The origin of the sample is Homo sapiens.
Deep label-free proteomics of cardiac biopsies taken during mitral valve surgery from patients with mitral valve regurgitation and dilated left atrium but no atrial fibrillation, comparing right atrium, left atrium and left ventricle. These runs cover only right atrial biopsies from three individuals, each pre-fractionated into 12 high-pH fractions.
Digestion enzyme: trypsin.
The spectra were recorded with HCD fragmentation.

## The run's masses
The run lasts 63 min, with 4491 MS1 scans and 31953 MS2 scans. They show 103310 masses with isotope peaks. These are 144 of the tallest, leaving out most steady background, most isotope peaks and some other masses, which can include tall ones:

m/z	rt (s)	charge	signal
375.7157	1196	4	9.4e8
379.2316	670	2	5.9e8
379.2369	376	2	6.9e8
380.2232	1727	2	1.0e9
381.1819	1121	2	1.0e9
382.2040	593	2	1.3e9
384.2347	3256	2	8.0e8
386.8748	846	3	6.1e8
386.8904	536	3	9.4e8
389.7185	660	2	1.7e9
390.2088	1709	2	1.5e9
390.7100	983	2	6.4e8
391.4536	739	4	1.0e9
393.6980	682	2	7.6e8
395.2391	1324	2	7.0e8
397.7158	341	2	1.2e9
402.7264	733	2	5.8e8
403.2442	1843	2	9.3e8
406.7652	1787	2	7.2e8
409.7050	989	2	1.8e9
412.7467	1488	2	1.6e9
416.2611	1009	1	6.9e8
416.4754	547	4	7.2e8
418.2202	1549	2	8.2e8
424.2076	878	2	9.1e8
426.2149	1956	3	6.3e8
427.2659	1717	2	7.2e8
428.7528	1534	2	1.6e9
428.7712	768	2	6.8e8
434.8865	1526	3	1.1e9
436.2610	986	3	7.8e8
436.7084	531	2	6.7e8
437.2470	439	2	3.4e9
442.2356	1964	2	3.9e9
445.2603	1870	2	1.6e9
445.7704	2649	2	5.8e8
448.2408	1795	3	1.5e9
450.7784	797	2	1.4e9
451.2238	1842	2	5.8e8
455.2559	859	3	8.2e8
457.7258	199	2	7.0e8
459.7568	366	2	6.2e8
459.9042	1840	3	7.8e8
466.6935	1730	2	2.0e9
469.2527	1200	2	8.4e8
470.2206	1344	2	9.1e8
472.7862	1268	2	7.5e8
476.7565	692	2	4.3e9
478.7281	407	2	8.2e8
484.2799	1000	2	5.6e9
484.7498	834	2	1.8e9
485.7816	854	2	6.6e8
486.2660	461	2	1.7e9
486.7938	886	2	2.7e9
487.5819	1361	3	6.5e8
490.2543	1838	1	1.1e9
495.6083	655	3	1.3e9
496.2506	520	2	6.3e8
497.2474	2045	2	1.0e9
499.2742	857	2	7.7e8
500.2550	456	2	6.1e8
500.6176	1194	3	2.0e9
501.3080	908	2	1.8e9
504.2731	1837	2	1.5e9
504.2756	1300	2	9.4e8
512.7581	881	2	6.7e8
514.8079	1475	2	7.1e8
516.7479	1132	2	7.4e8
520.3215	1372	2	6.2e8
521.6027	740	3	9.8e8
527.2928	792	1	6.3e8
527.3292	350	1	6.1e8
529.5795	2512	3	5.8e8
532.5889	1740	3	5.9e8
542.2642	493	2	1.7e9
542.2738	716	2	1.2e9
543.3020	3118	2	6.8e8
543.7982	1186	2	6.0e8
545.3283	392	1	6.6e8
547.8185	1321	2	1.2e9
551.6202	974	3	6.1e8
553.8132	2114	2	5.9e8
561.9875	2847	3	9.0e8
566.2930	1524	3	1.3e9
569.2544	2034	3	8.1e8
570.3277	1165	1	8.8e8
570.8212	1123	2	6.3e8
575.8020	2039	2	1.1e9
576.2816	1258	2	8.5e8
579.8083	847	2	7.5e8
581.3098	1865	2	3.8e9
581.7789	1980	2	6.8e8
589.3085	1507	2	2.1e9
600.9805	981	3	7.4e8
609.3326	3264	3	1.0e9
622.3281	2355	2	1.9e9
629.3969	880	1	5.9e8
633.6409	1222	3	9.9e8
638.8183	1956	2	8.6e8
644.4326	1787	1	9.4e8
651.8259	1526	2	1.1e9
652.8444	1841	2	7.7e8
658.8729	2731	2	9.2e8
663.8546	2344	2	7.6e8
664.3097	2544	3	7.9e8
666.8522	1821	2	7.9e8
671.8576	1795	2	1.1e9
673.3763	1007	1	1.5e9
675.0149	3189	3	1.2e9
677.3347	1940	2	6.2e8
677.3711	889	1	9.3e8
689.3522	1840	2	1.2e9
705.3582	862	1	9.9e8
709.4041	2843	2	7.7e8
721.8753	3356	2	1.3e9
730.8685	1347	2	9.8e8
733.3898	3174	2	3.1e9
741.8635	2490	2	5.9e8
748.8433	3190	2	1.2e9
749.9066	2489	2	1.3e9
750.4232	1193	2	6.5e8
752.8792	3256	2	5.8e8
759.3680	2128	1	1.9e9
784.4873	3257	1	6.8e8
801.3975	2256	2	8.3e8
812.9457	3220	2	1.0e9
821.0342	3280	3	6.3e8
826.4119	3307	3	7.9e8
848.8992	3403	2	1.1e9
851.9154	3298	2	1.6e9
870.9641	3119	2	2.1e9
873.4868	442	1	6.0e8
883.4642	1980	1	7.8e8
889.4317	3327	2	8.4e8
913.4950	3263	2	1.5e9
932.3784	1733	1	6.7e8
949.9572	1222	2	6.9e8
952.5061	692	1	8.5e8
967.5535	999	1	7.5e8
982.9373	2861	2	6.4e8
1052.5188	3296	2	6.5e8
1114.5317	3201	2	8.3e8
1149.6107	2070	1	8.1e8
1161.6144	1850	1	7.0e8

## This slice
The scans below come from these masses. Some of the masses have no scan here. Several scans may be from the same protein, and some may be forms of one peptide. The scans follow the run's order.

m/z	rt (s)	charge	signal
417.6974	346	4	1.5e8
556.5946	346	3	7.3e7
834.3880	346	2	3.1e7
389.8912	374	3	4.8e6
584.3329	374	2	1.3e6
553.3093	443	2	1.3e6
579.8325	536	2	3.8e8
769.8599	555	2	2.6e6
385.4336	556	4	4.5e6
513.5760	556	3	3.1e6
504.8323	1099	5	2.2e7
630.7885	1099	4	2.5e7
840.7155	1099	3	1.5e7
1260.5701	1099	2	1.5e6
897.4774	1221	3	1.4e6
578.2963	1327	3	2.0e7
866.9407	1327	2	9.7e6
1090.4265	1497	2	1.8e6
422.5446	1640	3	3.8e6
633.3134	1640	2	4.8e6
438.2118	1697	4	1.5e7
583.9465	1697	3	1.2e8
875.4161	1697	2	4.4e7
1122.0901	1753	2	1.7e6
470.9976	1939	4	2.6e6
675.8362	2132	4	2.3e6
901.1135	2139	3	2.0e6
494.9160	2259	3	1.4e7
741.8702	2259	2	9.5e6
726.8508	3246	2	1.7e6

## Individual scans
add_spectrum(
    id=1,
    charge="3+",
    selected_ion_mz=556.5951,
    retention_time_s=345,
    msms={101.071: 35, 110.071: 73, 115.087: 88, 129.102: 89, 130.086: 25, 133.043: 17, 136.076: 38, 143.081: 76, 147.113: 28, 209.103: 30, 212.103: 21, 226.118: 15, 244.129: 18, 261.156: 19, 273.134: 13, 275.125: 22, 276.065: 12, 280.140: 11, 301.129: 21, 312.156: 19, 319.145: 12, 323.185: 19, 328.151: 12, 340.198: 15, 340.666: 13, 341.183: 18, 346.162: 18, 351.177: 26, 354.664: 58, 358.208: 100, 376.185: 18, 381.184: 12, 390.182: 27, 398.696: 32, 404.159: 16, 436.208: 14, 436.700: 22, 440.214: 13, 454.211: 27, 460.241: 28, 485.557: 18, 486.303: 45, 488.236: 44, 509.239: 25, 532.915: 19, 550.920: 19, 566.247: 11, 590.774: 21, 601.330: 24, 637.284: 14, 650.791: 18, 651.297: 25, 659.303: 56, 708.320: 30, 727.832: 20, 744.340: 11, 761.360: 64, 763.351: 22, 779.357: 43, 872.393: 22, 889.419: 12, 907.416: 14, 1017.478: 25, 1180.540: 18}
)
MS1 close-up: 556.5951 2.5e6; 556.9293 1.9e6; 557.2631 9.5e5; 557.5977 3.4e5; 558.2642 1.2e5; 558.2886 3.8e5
Peak identities: 101.071 Q immonium; 110.071 H immonium; 115.087 a2; 129.102 y1-H2O; 130.086 y1-NH3; 133.043 C(cam) immonium; 136.076 Y immonium; 143.081 b2; 147.113 y1; 209.103 AH internal; 212.103 PN internal; 244.129 y2-NH3; 261.156 y2; 273.134 HY-CO internal; 275.125 HH internal; 276.065 C[Carbamidomethyl]D internal; 280.140 AAH internal; 301.129 HY internal; 323.185 a4; 340.198 y3-H2O; 341.183 y3-NH3; 346.162 AHH internal; 351.177 b4; 354.664 b7^2; 358.208 y3; 381.184 y6^2; 390.182 b8^2; 404.159 C[Carbamidomethyl]DK internal; 436.208 y7-H2O^2; 436.700 y7-NH3^2; 454.211 b9^2; 460.241 a5; 485.557 y12^3; 486.303 y4; 488.236 b5; 509.239 y9^2; 532.915 y14^3; 550.920 parent-NH3^3; 590.774 y10^2; 601.330 y5; 650.791 y11-NH3^2; 651.297 b6; 659.303 y11^2; 708.320 b7; 727.832 y12^2; 744.340 y6-NH3; 761.360 y6; 763.351 y13^2; 779.357 b8; 872.393 y7-NH3; 889.419 y7; 907.416 b9; 1017.478 y9; 1180.540 y10
Best hit: AAAHHYGAQC[Carbamidomethyl]DKPNK (almost certain, 99%)

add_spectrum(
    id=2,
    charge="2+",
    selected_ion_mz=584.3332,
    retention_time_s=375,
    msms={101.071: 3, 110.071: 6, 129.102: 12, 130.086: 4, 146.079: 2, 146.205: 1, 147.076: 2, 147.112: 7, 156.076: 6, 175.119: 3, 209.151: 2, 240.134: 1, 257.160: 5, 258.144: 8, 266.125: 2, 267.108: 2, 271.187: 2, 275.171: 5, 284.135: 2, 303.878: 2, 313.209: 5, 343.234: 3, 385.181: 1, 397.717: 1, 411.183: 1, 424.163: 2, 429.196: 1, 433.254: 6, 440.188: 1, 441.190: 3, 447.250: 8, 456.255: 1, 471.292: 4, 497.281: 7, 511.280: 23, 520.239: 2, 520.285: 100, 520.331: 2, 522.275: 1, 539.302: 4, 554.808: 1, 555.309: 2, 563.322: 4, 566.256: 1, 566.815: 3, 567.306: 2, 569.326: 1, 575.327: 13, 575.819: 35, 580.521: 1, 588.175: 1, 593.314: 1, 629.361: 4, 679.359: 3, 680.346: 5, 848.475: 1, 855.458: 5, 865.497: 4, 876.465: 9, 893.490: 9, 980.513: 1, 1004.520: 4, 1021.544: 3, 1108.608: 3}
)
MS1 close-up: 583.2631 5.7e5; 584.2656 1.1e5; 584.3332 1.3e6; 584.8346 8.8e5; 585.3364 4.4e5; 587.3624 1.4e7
Peak identities: 101.071 Q immonium; 129.102 y1-H2O; 130.086 y1-NH3; 147.112 y1; 257.160 y2-H2O; 258.144 y2-NH3; 275.171 y2; 313.209 b2; 397.717 b7^2; 447.250 b8^2; 471.292 y4; 497.281 y9-H2O^2; 511.280 b9^2; 522.275 b4-NH3; 539.302 b4; 575.327 parent-H2O^2; 575.819 parent-NH3^2; 593.314 b5-NH3; 629.361 y6; 679.359 b6-H2O; 680.346 b6-NH3; 855.458 y8; 865.497 a8; 876.465 b8-NH3; 893.490 b8; 1004.520 b9-NH3; 1021.544 b9
Best hit: RRPEASPVQK (almost certain, 99%)

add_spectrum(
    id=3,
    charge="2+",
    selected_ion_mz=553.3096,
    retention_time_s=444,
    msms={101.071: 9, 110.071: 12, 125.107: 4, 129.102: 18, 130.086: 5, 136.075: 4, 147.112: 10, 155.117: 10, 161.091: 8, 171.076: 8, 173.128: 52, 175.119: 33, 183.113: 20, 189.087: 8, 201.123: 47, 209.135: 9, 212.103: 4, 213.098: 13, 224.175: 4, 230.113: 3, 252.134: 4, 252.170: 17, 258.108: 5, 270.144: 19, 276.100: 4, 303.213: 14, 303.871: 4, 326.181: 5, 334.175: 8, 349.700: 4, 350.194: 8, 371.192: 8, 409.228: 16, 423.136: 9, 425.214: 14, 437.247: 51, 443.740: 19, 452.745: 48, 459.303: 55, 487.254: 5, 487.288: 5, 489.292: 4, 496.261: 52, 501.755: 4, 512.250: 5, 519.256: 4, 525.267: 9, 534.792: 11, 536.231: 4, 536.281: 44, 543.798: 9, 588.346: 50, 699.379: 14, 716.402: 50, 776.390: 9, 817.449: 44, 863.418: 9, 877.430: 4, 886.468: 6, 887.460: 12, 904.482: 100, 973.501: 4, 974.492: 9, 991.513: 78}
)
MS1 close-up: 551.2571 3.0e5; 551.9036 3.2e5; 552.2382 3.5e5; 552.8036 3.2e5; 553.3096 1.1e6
Peak identities: 101.071 Q immonium; 129.102 y1-H2O; 130.086 y1-NH3; 147.112 y1; 161.091 ST-CO internal; 171.076 ST-H2O internal; 173.128 a2; 183.113 b2-H2O; 189.087 ST internal; 201.123 b2; 212.103 TQ-H2O internal; 230.113 TQ internal; 258.108 QE internal; 270.144 b3-H2O; 303.213 y2; 349.700 y6-H2O^2; 350.194 y6-NH3^2; 371.192 b4-H2O; 409.228 y7^2; 443.740 y8-H2O^2; 452.745 y8^2; 459.303 y4; 487.254 y9-H2O^2; 496.261 y9^2; 543.798 parent-H2O^2; 588.346 y5; 699.379 y6-NH3; 716.402 y6; 817.449 y7; 886.468 y8-H2O; 887.460 y8-NH3; 904.482 y8; 973.501 y9-H2O; 974.492 y9-NH3; 991.513 y9
Best hit: LSSTQEGVRK isolated at M+1 (highly likely, 90%)

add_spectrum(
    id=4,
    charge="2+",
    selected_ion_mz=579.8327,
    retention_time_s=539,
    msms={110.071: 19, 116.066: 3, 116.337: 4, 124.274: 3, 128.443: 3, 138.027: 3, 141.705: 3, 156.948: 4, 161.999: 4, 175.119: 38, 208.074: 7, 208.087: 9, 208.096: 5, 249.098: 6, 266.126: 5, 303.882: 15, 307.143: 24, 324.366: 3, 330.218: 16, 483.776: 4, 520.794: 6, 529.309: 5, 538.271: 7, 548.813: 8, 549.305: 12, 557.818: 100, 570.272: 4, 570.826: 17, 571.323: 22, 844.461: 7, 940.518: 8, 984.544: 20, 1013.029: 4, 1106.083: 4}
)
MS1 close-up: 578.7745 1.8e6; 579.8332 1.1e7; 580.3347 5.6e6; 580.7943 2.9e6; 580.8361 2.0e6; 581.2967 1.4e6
Peak identities: -
Best hit: none found

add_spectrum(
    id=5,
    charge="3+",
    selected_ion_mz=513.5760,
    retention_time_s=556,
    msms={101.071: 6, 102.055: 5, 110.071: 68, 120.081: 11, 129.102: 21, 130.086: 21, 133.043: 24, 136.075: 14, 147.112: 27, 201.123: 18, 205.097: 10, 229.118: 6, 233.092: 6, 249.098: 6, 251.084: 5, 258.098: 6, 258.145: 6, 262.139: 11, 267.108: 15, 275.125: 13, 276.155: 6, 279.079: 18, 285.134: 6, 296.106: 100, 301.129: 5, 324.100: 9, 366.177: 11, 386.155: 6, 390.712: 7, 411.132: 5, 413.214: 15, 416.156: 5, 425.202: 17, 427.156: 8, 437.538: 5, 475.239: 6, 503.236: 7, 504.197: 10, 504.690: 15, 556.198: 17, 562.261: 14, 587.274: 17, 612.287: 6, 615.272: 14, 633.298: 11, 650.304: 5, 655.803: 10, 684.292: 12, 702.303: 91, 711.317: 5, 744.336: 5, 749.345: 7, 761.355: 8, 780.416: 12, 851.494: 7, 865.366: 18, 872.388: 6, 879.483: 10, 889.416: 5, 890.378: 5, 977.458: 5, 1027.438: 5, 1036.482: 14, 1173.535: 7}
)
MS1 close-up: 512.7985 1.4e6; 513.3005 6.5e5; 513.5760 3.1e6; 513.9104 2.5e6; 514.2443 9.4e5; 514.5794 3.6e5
Peak identities: 101.071 Q immonium; 102.055 E immonium; 110.071 H immonium; 120.081 F immonium; 129.102 y1-H2O; 130.086 y1-NH3; 136.075 Y immonium; 147.112 y1; 201.123 a2; 229.118 b2; 262.139 y2; 366.177 b3; 416.156 HYD internal; 425.202 y3; 437.538 y10^3; 475.239 a4; 503.236 b4; 562.261 y4; 587.274 y9^2; 633.298 y5; 650.304 b5; 655.803 y10^2; 711.317 y11-H2O^2; 744.336 y6-NH3; 761.355 y6; 872.388 y7-NH3; 889.416 y7; 977.458 b8; 1036.482 y8; 1173.535 y9
Best hit: VEHHFQQAHYDK (almost certain, 99%)

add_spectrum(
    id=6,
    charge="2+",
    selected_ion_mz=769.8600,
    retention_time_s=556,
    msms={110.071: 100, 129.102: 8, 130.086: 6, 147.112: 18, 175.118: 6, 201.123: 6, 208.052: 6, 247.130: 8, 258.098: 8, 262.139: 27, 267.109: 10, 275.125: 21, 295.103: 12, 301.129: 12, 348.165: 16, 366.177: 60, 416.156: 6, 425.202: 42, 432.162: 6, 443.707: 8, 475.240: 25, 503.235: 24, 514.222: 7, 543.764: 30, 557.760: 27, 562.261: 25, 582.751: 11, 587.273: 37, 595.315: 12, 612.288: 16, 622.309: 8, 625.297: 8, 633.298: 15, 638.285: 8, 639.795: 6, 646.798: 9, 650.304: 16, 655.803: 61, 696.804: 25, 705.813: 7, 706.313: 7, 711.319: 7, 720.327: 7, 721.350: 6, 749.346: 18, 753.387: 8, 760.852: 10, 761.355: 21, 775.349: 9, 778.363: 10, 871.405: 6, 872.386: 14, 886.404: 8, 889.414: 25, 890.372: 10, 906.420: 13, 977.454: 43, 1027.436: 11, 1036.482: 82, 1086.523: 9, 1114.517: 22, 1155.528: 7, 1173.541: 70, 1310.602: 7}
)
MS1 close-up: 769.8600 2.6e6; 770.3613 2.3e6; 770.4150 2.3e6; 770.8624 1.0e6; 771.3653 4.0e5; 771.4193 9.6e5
Same neutral mass as scan 5, in a different charge state and at about the same time. Recurring here: scan 5's y4, y5, y6, y7, y8, y9, y9^2 and y10^2.
Peak identities: 110.071 H immonium; 129.102 y1-H2O; 130.086 y1-NH3; 147.112 y1; 201.123 a2; 247.130 HH-CO internal; 262.139 y2; 267.109 EH internal; 275.125 HH internal; 301.129 HY internal; 348.165 b3-H2O; 366.177 b3; 416.156 HYD internal; 425.202 y3; 475.240 a4; 503.235 b4; 557.760 b9^2; 562.261 y4; 587.273 y9^2; 622.309 a5; 633.298 y5; 646.798 y10-H2O^2; 650.304 b5; 655.803 y10^2; 696.804 b11^2; 711.319 y11-H2O^2; 720.327 y11^2; 760.852 parent-H2O^2; 761.355 y6; 778.363 b6; 871.405 y7-H2O; 872.386 y7-NH3; 889.414 y7; 906.420 b7; 977.454 b8; 1036.482 y8; 1086.523 a9; 1114.517 b9; 1155.528 y9-H2O; 1173.541 y9; 1310.602 y10
Best hit: VEHHFQQAHYDK (almost certain, 99%)

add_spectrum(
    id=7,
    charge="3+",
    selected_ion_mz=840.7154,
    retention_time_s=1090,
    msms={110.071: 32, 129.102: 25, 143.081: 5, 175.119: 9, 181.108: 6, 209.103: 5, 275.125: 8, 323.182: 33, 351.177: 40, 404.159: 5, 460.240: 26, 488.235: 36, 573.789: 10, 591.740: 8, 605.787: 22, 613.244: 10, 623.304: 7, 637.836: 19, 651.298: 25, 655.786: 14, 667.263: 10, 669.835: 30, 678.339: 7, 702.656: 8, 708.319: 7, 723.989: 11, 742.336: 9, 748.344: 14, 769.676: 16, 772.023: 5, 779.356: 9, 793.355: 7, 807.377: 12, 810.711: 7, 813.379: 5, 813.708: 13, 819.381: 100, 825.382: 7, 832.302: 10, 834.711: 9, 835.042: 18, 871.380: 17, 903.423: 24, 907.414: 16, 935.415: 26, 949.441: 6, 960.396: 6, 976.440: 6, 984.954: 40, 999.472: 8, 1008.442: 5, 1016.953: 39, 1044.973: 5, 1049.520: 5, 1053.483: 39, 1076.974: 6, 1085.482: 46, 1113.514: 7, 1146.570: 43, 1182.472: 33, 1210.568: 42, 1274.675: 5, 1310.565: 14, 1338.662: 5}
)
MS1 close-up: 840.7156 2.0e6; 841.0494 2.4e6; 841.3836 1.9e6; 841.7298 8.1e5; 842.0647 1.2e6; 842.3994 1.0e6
Compared with scan 1, this peptide measures about 852.36 Da heavier. The peaks in common include that scan's b2, b4, b5, b6, b7, b8 and b9. Moved by the same mass, divided by the ion's charge: scan 1's y1 to 999.472 (y7 here), y2 to 1113.514 (y8 here), y3 to 1210.568 (y9 here), y4 to 1338.662 (y10 here), y9^2 to 935.415 (y15^2 here).
Peak identities: 110.071 H immonium; 143.081 b2; 175.119 y1; 181.108 AH-CO internal; 209.103 AH internal; 275.125 HH internal; 323.182 a4; 351.177 b4; 404.159 C[Carbamidomethyl]DK internal; 460.240 a5; 488.235 b5; 573.789 y9-CH4SO^2; 591.740 b11^2; 605.787 y9^2; 623.304 a6; 637.836 y10-CH4SO^2; 651.298 b6; 655.786 b12^2; 669.835 y10^2; 678.339 y5-CH4SO; 708.319 b7; 742.336 y5; 769.676 y18^3; 779.356 b8; 793.355 y19^3; 807.377 y6-CH4SO; 819.381 parent-CH4SO^3; 825.382 b15^2; 834.711 parent-H2O^3; 835.042 parent-NH3^3; 871.380 y6; 903.423 y15-CH4SO^2; 907.414 b9; 935.415 y15^2; 984.954 y16-CH4SO^2; 999.472 y7; 1008.442 y16-NH3^2; 1016.953 y16^2; 1049.520 y8-CH4SO; 1053.483 y17-CH4SO^2; 1076.974 y17-NH3^2; 1085.482 y17^2; 1113.514 y8; 1146.570 y9-CH4SO; 1182.472 b11; 1210.568 y9; 1310.565 b12; 1338.662 y10
Best hit: AAAHHYGAQC[Carbamidomethyl]DKPNKEFM[Oxidation]LC[Carbamidomethyl]R (almost certain, 99%)

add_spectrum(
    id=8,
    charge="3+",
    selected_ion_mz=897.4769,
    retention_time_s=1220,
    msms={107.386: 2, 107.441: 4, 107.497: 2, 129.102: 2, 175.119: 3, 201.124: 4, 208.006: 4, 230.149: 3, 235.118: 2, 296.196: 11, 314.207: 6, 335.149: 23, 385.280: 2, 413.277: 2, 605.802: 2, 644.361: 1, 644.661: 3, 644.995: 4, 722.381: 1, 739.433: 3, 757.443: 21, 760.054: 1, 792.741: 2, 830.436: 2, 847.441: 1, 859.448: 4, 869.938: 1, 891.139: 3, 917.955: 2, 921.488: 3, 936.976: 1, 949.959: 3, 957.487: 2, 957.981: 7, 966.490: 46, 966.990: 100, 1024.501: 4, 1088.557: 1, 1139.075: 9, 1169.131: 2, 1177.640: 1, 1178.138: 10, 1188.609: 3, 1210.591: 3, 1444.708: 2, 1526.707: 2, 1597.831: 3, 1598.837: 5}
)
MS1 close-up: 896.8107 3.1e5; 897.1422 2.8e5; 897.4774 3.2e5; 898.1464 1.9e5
Peak identities: 175.119 y1; 201.124 b2; 230.149 TK internal; 235.118 PH internal; 296.196 b3-H2O; 314.207 b3; 335.149 y2; 385.280 a4; 413.277 b4; 605.802 y10^2; 722.381 PPHRPH internal; 739.433 b7-H2O; 757.443 b7; 847.441 y7; 891.139 parent-NH3^3; 917.955 y15^2; 921.488 b16^2; 957.487 y16-H2O^2; 957.981 y16-NH3^2; 966.490 y16^2; 966.990 y16^2 M+1; 1169.131 b21-NH3^2; 1177.640 b21^2; 1178.138 b21^2 M+1; 1210.591 y10; 1444.708 y12
Best hit: ISLVTKDPPHRPHPHELVGKDC[Carbamidomethyl]R isolated at M+2 (highly likely, 90%)

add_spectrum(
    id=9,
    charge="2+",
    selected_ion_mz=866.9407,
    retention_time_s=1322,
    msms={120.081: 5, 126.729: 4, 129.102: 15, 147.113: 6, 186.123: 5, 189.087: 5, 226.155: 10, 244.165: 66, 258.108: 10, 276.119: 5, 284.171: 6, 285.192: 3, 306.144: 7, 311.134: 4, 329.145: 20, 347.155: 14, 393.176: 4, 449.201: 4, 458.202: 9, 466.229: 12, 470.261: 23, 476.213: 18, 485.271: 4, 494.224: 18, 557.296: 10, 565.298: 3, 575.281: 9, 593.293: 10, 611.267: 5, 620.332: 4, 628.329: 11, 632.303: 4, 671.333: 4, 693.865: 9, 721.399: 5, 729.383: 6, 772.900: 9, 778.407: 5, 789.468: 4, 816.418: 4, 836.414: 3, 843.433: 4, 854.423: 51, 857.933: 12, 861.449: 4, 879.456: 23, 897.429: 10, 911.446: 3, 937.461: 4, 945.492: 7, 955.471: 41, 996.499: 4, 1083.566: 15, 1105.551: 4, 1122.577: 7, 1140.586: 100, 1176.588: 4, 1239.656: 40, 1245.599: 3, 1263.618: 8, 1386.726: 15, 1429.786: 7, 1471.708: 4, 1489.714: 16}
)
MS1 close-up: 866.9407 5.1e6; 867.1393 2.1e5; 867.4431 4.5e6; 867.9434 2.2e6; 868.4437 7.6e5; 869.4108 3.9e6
Peak identities: 120.081 F immonium; 129.102 y1-H2O; 147.113 y1; 186.123 GK internal; 189.087 b2; 226.155 y2-H2O; 244.165 y2; 258.108 b3-H2O; 276.119 b3; 285.192 VGK internal; 306.144 SAF internal; 329.145 b4-H2O; 347.155 b4; 393.176 SSAF internal; 466.229 a5; 470.261 y4; 476.213 b5-H2O; 494.224 b5; 557.296 y5; 565.298 a6; 575.281 b6-H2O; 593.293 b6; 611.267 PEASPE internal; 620.332 y12^2; 628.329 y6; 693.865 y13^2; 729.383 y14^2; 772.900 y15^2; 778.407 b8; 816.418 y16^2; 836.414 y8-H2O; 854.423 y8; 857.933 parent-H2O^2; 861.449 b9-H2O; 879.456 b9; 937.461 y9-H2O; 955.471 y9; 1083.566 y10; 1105.551 b11; 1122.577 y11-H2O; 1140.586 y11; 1176.588 b12; 1239.656 y12; 1245.599 b13-H2O; 1263.618 b13; 1386.726 y13; 1471.708 b15-H2O; 1489.714 b15
Best hit: TSSAFVGKTPEASPEPK (almost certain, 99%)

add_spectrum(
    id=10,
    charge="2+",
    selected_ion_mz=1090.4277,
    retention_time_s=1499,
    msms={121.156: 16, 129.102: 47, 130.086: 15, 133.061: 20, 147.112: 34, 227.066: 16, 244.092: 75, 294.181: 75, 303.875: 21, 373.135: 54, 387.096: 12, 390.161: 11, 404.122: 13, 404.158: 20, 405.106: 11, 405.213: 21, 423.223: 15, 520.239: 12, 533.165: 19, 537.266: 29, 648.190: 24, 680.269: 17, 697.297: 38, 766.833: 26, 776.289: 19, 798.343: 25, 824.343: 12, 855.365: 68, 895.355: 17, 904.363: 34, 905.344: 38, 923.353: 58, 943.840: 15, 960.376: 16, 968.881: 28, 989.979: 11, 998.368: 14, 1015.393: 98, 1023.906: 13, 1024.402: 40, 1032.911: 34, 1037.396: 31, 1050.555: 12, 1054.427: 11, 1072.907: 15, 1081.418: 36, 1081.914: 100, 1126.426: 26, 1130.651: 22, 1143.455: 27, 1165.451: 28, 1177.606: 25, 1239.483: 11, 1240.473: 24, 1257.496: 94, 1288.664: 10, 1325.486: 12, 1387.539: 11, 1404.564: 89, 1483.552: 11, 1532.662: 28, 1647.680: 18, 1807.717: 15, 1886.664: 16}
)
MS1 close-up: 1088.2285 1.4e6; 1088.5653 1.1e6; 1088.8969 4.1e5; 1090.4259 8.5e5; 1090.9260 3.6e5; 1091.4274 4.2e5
Peak identities: 129.102 y1-H2O; 130.086 y1-NH3; 147.112 y1; 227.066 b2-NH3; 244.092 b2; 294.181 y2; 373.135 b3; 387.096 EC[Carbamidomethyl]D-H2O internal; 404.122 C[Carbamidomethyl]NE internal; 404.158 C[Carbamidomethyl]DK internal; 405.106 EC[Carbamidomethyl]D internal; 405.213 y3-H2O; 423.223 y3; 520.239 y4-NH3; 533.165 b4; 537.266 y4; 648.190 b5; 680.269 y5-NH3; 697.297 y5; 766.833 y12^2; 776.289 b6; 798.343 y6; 824.343 y13^2; 855.365 y7; 895.355 y14-H2O^2; 904.363 y14^2; 905.344 b7-H2O; 923.353 b7; 943.840 b15^2; 960.376 y15-NH3^2; 968.881 y15^2; 998.368 y8-NH3; 1015.393 y8; 1023.906 y16-H2O^2; 1024.402 y16-NH3^2; 1032.911 y16^2; 1037.396 b8; 1081.418 parent-H2O^2; 1081.914 parent-NH3^2; 1126.426 y9-NH3; 1143.455 y9; 1165.451 b9; 1239.483 y10-H2O; 1240.473 y10-NH3; 1257.496 y10; 1325.486 b10; 1387.539 y11-NH3; 1404.564 y11; 1483.552 b12; 1532.662 y12; 1647.680 y13; 1807.717 y14; 1886.664 b15
Best hit: DQEC[Carbamidomethyl]DKFNQC[Carbamidomethyl]GTC[Carbamidomethyl]NEFK (almost certain, 99%)

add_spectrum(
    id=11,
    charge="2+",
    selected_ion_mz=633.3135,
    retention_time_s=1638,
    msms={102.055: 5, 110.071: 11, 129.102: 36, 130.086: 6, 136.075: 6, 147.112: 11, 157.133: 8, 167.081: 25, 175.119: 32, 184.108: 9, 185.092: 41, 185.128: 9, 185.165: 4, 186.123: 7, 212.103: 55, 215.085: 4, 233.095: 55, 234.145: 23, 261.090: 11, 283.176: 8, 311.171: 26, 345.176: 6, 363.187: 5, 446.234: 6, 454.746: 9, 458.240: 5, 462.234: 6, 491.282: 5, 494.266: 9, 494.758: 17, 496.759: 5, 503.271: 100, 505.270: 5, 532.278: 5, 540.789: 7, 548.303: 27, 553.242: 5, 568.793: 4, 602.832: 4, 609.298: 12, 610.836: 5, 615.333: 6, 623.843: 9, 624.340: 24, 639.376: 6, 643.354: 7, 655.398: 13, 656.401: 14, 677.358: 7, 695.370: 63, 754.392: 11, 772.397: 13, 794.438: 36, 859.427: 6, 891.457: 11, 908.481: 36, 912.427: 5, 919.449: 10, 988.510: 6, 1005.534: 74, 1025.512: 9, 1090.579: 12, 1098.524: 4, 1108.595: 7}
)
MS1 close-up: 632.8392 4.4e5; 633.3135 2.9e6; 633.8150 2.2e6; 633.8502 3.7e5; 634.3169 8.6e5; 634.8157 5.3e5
Peak identities: 102.055 a1; 129.102 y1-H2O; 130.086 y1-NH3; 147.112 y1; 184.108 PN-CO internal; 186.123 GK internal; 212.103 PN internal; 233.095 a2; 234.145 y2; 261.090 b2; 311.171 PNV internal; 345.176 y3-H2O; 363.187 y3; 446.234 y8-NH3^2; 454.746 y8^2; 458.240 PNVF internal; 462.234 FGKE internal; 491.282 y4; 494.266 y9-H2O^2; 494.758 y9-NH3^2; 503.271 y9^2; 548.303 y5; 553.242 b5-H2O; 568.793 y10^2; 643.354 PNVFGK internal; 677.358 y6-H2O; 695.370 y6; 794.438 y7; 891.457 y8-NH3; 908.481 y8; 988.510 y9-NH3; 1005.534 y9
Best hit: EMPNVFGKESK (almost certain, 99%)

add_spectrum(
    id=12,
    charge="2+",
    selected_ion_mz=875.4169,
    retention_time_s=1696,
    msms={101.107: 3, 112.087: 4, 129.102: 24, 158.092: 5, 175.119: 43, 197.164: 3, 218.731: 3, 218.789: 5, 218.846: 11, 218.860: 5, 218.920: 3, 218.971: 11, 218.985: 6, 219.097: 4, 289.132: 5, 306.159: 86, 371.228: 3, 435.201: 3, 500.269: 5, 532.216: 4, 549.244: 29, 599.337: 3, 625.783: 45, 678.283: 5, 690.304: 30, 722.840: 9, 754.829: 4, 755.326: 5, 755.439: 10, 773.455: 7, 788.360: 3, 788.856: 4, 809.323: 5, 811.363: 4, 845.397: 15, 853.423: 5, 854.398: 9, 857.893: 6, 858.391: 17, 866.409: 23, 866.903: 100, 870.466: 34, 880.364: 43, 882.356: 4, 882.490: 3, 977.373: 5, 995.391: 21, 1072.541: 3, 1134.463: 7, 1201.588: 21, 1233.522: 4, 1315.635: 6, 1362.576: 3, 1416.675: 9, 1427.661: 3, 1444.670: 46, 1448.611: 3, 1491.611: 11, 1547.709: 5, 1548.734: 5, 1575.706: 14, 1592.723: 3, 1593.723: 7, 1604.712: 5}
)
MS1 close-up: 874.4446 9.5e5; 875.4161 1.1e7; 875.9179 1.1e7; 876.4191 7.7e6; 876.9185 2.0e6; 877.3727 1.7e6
Peak identities: 101.107 a1; 112.087 R-NH3 immonium; 158.092 y1-NH3; 175.119 y1; 289.132 y2-NH3; 306.159 y2; 371.228 b3; 435.201 y3; 500.269 b4; 532.216 y4-NH3; 549.244 y4; 599.337 b5; 625.783 y10^2; 678.283 y5; 690.304 y11^2; 722.840 b12^2; 754.829 y12^2; 755.326 y12^2 M+1; 755.439 b6; 788.360 b13^2; 788.856 b13^2 M+1; 809.323 y6; 811.363 y13^2; 866.409 parent-H2O^2; 866.903 parent-NH3^2; 870.466 b7; 880.364 y7; 977.373 y8-H2O; 995.391 y8; 1072.541 b9; 1134.463 y9-NH3; 1201.588 b10; 1233.522 y10-NH3; 1315.635 b11; 1362.576 y11-NH3; 1416.675 a12; 1444.670 b12; 1491.611 y12-NH3; 1547.709 a13; 1575.706 b13; 1604.712 y13-NH3
Best hit: KIEEVRDAMENEMR (almost certain, 99%)

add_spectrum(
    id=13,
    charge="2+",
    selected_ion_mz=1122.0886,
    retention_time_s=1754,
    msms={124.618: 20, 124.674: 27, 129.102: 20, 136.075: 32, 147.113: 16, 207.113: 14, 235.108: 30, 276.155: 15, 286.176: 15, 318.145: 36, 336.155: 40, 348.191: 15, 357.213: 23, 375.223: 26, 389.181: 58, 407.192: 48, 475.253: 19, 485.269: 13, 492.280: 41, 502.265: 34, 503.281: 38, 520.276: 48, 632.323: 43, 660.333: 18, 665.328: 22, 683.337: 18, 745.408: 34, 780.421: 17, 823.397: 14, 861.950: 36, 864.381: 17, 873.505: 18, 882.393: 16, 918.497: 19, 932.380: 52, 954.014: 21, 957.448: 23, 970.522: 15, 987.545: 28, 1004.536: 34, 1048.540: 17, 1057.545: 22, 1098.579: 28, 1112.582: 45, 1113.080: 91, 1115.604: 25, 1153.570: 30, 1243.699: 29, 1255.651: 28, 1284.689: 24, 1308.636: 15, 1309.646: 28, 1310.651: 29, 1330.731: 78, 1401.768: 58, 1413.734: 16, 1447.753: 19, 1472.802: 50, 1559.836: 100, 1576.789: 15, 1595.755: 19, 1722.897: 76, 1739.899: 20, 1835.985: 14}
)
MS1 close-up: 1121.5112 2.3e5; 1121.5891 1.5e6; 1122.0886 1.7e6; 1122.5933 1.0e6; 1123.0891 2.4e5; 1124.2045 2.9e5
Peak identities: 129.102 y1-H2O; 136.075 Y immonium; 147.113 y1; 207.113 a2; 235.108 b2; 276.155 y2; 286.176 TAL internal; 318.145 b3-H2O; 336.155 b3; 348.191 ALY internal; 357.213 y3-H2O; 375.223 y3; 389.181 b4-H2O; 407.192 b4; 485.269 y4-H2O; 492.280 a5; 502.265 b5-H2O; 503.281 y4; 520.276 b5; 632.323 y5; 665.328 b6-H2O; 683.337 b6; 745.408 y6; 780.421 y14^2; 823.397 b8-H2O; 861.950 y15^2; 873.505 y7; 918.497 y16^2; 954.014 y17^2; 970.522 y8-NH3; 987.545 y8; 1004.536 y18^2; 1048.540 b19^2; 1098.579 y9-NH3; 1112.582 parent-H2O^2; 1113.080 parent-NH3^2; 1115.604 y9; 1243.699 y10; 1330.731 y11; 1401.768 y12; 1472.802 y13; 1559.836 y14; 1722.897 y15; 1739.899 b16; 1835.985 y16
Best hit: YATALYSAASKQNKLEQVEK isolated at M+1 (almost certain, 99%)

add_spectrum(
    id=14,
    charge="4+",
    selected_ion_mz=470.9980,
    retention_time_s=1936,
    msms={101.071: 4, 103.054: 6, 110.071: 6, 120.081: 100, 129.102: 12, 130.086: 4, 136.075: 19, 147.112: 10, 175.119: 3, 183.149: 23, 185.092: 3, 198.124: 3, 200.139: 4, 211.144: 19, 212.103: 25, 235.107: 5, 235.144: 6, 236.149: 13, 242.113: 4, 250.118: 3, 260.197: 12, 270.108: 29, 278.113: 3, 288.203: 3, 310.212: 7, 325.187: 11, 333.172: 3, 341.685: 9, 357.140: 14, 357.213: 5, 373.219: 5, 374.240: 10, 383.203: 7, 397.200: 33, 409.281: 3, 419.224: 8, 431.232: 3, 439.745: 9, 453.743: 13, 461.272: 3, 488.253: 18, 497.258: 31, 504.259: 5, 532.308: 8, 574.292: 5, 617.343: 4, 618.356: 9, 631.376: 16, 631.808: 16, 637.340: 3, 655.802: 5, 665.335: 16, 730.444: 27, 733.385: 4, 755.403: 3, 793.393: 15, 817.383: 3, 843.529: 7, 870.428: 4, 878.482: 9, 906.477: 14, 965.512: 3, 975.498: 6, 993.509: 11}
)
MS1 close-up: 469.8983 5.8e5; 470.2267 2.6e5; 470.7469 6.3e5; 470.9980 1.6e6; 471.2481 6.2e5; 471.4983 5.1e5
Peak identities: 101.071 Q immonium; 110.071 H immonium; 120.081 F immonium; 129.102 y1-H2O; 130.086 y1-NH3; 147.112 y1; 185.092 SP internal; 212.103 PN internal; 236.149 y4^2; 242.113 SPG internal; 260.197 y2; 270.108 PGD internal; 325.187 PNL internal; 333.172 b5^2; 357.140 SPGD internal; 357.213 y3-NH3; 374.240 y3; 383.203 b10^3; 397.200 b6^2; 453.743 b7^2; 488.253 b8-H2O^2; 497.258 b8^2; 574.292 b10^2; 618.356 y5; 631.808 b11^2; 637.340 a5; 665.335 b5; 733.385 y6; 793.393 b6; 870.428 y8-NH3; 878.482 a7; 906.477 b7; 965.512 a8; 975.498 b8-H2O; 993.509 b8
Best hit: IEREHQISPGDFPNLK isolated at M+1 (highly likely, 90%)

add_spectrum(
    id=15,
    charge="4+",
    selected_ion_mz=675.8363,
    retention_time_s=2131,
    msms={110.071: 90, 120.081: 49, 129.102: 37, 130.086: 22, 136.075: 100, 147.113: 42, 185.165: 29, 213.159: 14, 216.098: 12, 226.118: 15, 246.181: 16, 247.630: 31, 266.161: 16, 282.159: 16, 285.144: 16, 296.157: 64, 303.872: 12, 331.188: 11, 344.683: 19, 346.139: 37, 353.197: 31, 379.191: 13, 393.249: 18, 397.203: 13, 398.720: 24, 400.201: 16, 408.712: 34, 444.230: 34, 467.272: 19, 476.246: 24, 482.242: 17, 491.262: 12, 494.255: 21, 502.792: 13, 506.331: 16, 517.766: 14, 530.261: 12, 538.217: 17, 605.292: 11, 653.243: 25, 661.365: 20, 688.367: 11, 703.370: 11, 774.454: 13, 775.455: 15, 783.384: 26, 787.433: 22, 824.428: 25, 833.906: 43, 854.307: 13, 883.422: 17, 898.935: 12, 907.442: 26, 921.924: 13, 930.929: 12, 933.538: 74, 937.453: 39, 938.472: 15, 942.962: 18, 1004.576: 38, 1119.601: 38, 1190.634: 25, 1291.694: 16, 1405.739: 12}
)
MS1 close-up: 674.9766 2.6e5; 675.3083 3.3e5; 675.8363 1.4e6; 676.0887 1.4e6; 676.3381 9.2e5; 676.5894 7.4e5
Peak identities: 110.071 H immonium; 120.081 F immonium; 129.102 y1-H2O; 130.086 y1-NH3; 147.113 y1; 216.098 NT internal; 226.118 PQ internal; 246.181 y2; 247.630 b4^2; 266.161 b2; 296.157 b5^2; 344.683 b6^2; 379.191 b10^3; 393.249 y3; 397.203 b3; 400.201 b7-NH3^2; 408.712 b7^2; 444.230 b8^2; 467.272 y8^2; 476.246 b4-H2O; 491.262 PPPQA internal; 494.255 b4; 502.792 y9^2; 506.331 y4; 517.766 b9^2; 605.292 y16^3; 688.367 PSKDIF internal; 703.370 y13^2; 783.384 y14^2; 833.906 y15^2; 898.935 y16-NH3^2; 907.442 y16^2; 933.538 y8; 942.962 y17^2; 1004.576 y9; 1119.601 y10; 1190.634 y11; 1291.694 y12; 1405.739 y13
Best hit: HKMPPPQAFTC[Carbamidomethyl]NTADAPSKDIFVK (almost certain, 99%)

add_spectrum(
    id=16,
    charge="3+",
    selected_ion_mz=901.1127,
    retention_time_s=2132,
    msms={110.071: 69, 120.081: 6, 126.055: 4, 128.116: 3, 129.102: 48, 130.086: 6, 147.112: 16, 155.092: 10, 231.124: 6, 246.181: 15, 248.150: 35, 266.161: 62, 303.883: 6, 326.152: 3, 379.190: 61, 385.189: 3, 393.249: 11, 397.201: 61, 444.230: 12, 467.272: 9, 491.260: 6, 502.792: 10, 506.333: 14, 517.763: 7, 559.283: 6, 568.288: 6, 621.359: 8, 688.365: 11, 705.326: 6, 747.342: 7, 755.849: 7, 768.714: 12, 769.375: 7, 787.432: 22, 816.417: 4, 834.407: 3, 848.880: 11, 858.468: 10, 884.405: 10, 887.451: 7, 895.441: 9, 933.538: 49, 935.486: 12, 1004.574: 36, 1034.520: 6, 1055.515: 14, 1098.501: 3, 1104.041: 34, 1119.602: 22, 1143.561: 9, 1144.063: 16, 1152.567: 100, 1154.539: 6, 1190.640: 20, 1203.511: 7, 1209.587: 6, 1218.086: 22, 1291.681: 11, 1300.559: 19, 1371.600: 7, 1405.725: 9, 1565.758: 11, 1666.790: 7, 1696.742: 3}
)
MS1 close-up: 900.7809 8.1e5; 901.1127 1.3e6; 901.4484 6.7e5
Peak identities: 110.071 H immonium; 120.081 F immonium; 129.102 y1-H2O; 130.086 y1-NH3; 147.112 y1; 246.181 y2; 248.150 b2-H2O; 266.161 b2; 326.152 MPP internal; 379.190 b3-H2O; 393.249 y3; 397.201 b3; 444.230 b8^2; 467.272 y8^2; 491.260 PPPQA internal; 502.792 y9^2; 506.333 y4; 517.763 b9^2; 559.283 b10-H2O^2; 568.288 b10^2; 621.359 y5; 688.365 PSKDIF internal; 705.326 b12^2; 747.342 b13-NH3^2; 755.849 b13^2; 768.714 y21^3; 816.417 b7; 848.880 b15^2; 884.405 b16^2; 887.451 b8; 933.538 y8; 1004.574 y9; 1034.520 b9; 1055.515 y19^2; 1104.041 y20^2; 1119.602 y10; 1143.561 y21-H2O^2; 1144.063 y21-NH3^2; 1152.567 y21^2; 1154.539 b21^2; 1190.640 y11; 1218.086 y22^2; 1291.681 y12; 1405.725 y13; 1565.758 y14; 1696.742 b15
Best hit: HKMPPPQAFTC[Carbamidomethyl]NTADAPSKDIFVK isolated at M+1 (almost certain, 99%)

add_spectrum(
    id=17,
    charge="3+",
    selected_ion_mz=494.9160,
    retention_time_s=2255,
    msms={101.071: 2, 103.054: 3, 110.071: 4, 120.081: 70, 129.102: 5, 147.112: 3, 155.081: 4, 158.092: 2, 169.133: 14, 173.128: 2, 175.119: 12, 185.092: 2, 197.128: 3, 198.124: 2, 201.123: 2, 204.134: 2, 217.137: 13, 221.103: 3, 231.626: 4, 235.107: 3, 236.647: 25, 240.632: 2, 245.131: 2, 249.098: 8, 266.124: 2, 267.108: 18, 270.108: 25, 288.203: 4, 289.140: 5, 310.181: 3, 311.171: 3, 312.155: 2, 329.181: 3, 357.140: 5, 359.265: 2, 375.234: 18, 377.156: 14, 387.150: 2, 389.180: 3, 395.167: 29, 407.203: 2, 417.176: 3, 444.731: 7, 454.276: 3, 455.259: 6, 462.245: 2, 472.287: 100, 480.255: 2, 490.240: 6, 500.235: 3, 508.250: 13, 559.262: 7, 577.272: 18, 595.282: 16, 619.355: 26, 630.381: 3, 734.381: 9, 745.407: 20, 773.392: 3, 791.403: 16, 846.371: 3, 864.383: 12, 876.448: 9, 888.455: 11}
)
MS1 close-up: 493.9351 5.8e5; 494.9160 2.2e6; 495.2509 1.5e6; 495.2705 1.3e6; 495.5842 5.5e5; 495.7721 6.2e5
Peak identities: 101.071 Q immonium; 110.071 H immonium; 120.081 F immonium; 155.081 PG internal; 158.092 y1-NH3; 173.128 IS-CO internal; 175.119 y1; 185.092 SP internal; 201.123 IS internal; 236.647 y4^2; 249.098 b2-H2O; 266.124 HQ internal; 267.108 b2; 270.108 PGD internal; 288.203 y2; 289.140 b5-H2O^2; 310.181 y5^2; 311.171 QIS-H2O internal; 329.181 QIS internal; 357.140 SPGD internal; 375.234 y3; 377.156 b3-H2O; 395.167 b3; 417.176 PGDF internal; 444.731 y8^2; 454.276 y4-H2O; 455.259 y4-NH3; 472.287 y4; 480.255 a4; 490.240 b4-H2O; 508.250 b4; 577.272 b5-H2O; 595.282 b5; 619.355 y5; 734.381 y6; 773.392 y7-H2O; 791.403 y7; 846.371 b8-H2O; 864.383 b8; 888.455 y8
Best hit: EHQISPGDFPSLR (almost certain, 99%)

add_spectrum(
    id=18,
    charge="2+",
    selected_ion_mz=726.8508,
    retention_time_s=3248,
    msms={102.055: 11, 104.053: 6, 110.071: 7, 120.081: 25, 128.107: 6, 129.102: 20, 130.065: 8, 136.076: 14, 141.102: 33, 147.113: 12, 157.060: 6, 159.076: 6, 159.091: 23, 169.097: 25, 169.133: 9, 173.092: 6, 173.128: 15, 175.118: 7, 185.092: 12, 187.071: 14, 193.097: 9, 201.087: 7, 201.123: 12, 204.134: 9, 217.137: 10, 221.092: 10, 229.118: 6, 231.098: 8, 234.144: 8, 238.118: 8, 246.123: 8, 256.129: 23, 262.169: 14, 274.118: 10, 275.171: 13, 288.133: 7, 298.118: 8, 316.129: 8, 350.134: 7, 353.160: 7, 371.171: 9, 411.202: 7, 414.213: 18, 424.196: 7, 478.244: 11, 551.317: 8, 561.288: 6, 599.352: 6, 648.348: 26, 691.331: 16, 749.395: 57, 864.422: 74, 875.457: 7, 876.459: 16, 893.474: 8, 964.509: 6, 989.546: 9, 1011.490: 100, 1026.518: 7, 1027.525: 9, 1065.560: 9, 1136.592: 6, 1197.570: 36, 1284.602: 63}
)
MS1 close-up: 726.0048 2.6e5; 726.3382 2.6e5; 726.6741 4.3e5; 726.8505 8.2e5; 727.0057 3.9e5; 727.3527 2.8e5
Peak identities: -
Best hit: none found

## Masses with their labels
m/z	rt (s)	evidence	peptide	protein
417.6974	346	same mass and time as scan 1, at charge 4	AAAHHYGAQC[Carbamidomethyl]DKPNK	NDUFA8
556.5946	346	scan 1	AAAHHYGAQC[Carbamidomethyl]DKPNK	NDUFA8
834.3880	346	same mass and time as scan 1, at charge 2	AAAHHYGAQC[Carbamidomethyl]DKPNK	NDUFA8
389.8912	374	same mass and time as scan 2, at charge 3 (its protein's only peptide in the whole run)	RRPEASPVQK	MAP7D1 (rests on one peptide)
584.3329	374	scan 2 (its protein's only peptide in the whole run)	RRPEASPVQK	MAP7D1 (rests on one peptide)
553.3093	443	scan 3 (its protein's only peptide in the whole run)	LSSTQEGVRK isolated at M+1	ECPAS (rests on one peptide)
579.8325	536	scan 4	unassigned	-
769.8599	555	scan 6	VEHHFQQAHYDK	ACACB
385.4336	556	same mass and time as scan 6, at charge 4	VEHHFQQAHYDK	ACACB
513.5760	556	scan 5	VEHHFQQAHYDK	ACACB
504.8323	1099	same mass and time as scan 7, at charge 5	AAAHHYGAQC[Carbamidomethyl]DKPNKEFM[Oxidation]LC[Carbamidomethyl]R	NDUFA8
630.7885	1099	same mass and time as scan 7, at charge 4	AAAHHYGAQC[Carbamidomethyl]DKPNKEFM[Oxidation]LC[Carbamidomethyl]R	NDUFA8
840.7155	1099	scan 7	AAAHHYGAQC[Carbamidomethyl]DKPNKEFM[Oxidation]LC[Carbamidomethyl]R	NDUFA8
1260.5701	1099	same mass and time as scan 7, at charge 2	AAAHHYGAQC[Carbamidomethyl]DKPNKEFM[Oxidation]LC[Carbamidomethyl]R	NDUFA8
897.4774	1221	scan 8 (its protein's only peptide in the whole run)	ISLVTKDPPHRPHPHELVGKDC[Carbamidomethyl]R isolated at M+2	RELA (rests on one peptide)
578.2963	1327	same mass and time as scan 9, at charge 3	TSSAFVGKTPEASPEPK	PSMD1
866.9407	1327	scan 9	TSSAFVGKTPEASPEPK	PSMD1
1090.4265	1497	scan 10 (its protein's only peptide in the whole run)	DQEC[Carbamidomethyl]DKFNQC[Carbamidomethyl]GTC[Carbamidomethyl]NEFK	CTSZ (rests on one peptide)
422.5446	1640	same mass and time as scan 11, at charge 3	EMPNVFGKESK	EHD1
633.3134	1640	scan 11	EMPNVFGKESK	EHD1
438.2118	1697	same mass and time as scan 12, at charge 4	KIEEVRDAMENEMR	IMMT
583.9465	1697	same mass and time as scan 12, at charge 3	KIEEVRDAMENEMR	IMMT
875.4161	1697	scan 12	KIEEVRDAMENEMR	IMMT
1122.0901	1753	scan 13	YATALYSAASKQNKLEQVEK isolated at M+1	ATP5PO
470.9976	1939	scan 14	IEREHQISPGDFPNLK isolated at M+1	EHD3
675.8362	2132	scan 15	HKMPPPQAFTC[Carbamidomethyl]NTADAPSKDIFVK	RHOT1
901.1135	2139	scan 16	HKMPPPQAFTC[Carbamidomethyl]NTADAPSKDIFVK isolated at M+1	RHOT1
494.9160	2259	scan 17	EHQISPGDFPSLR	EHD1
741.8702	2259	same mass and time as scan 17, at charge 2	EHQISPGDFPSLR	EHD1
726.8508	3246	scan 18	unassigned	-

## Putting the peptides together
- Scans 1 and 7: 2 peptides of NADH dehydrogenase [ubiquinone] 1 alpha subcomplex subunit 8 (NDUFA8, P51970). These scans cover residues 27-47 of its 172 residues.
- Scans 11 and 17: 2 peptides of EH domain-containing protein 1 (EHD1, Q9H4M9). These scans cover residues 317-327 and 345-357 of its 534 residues.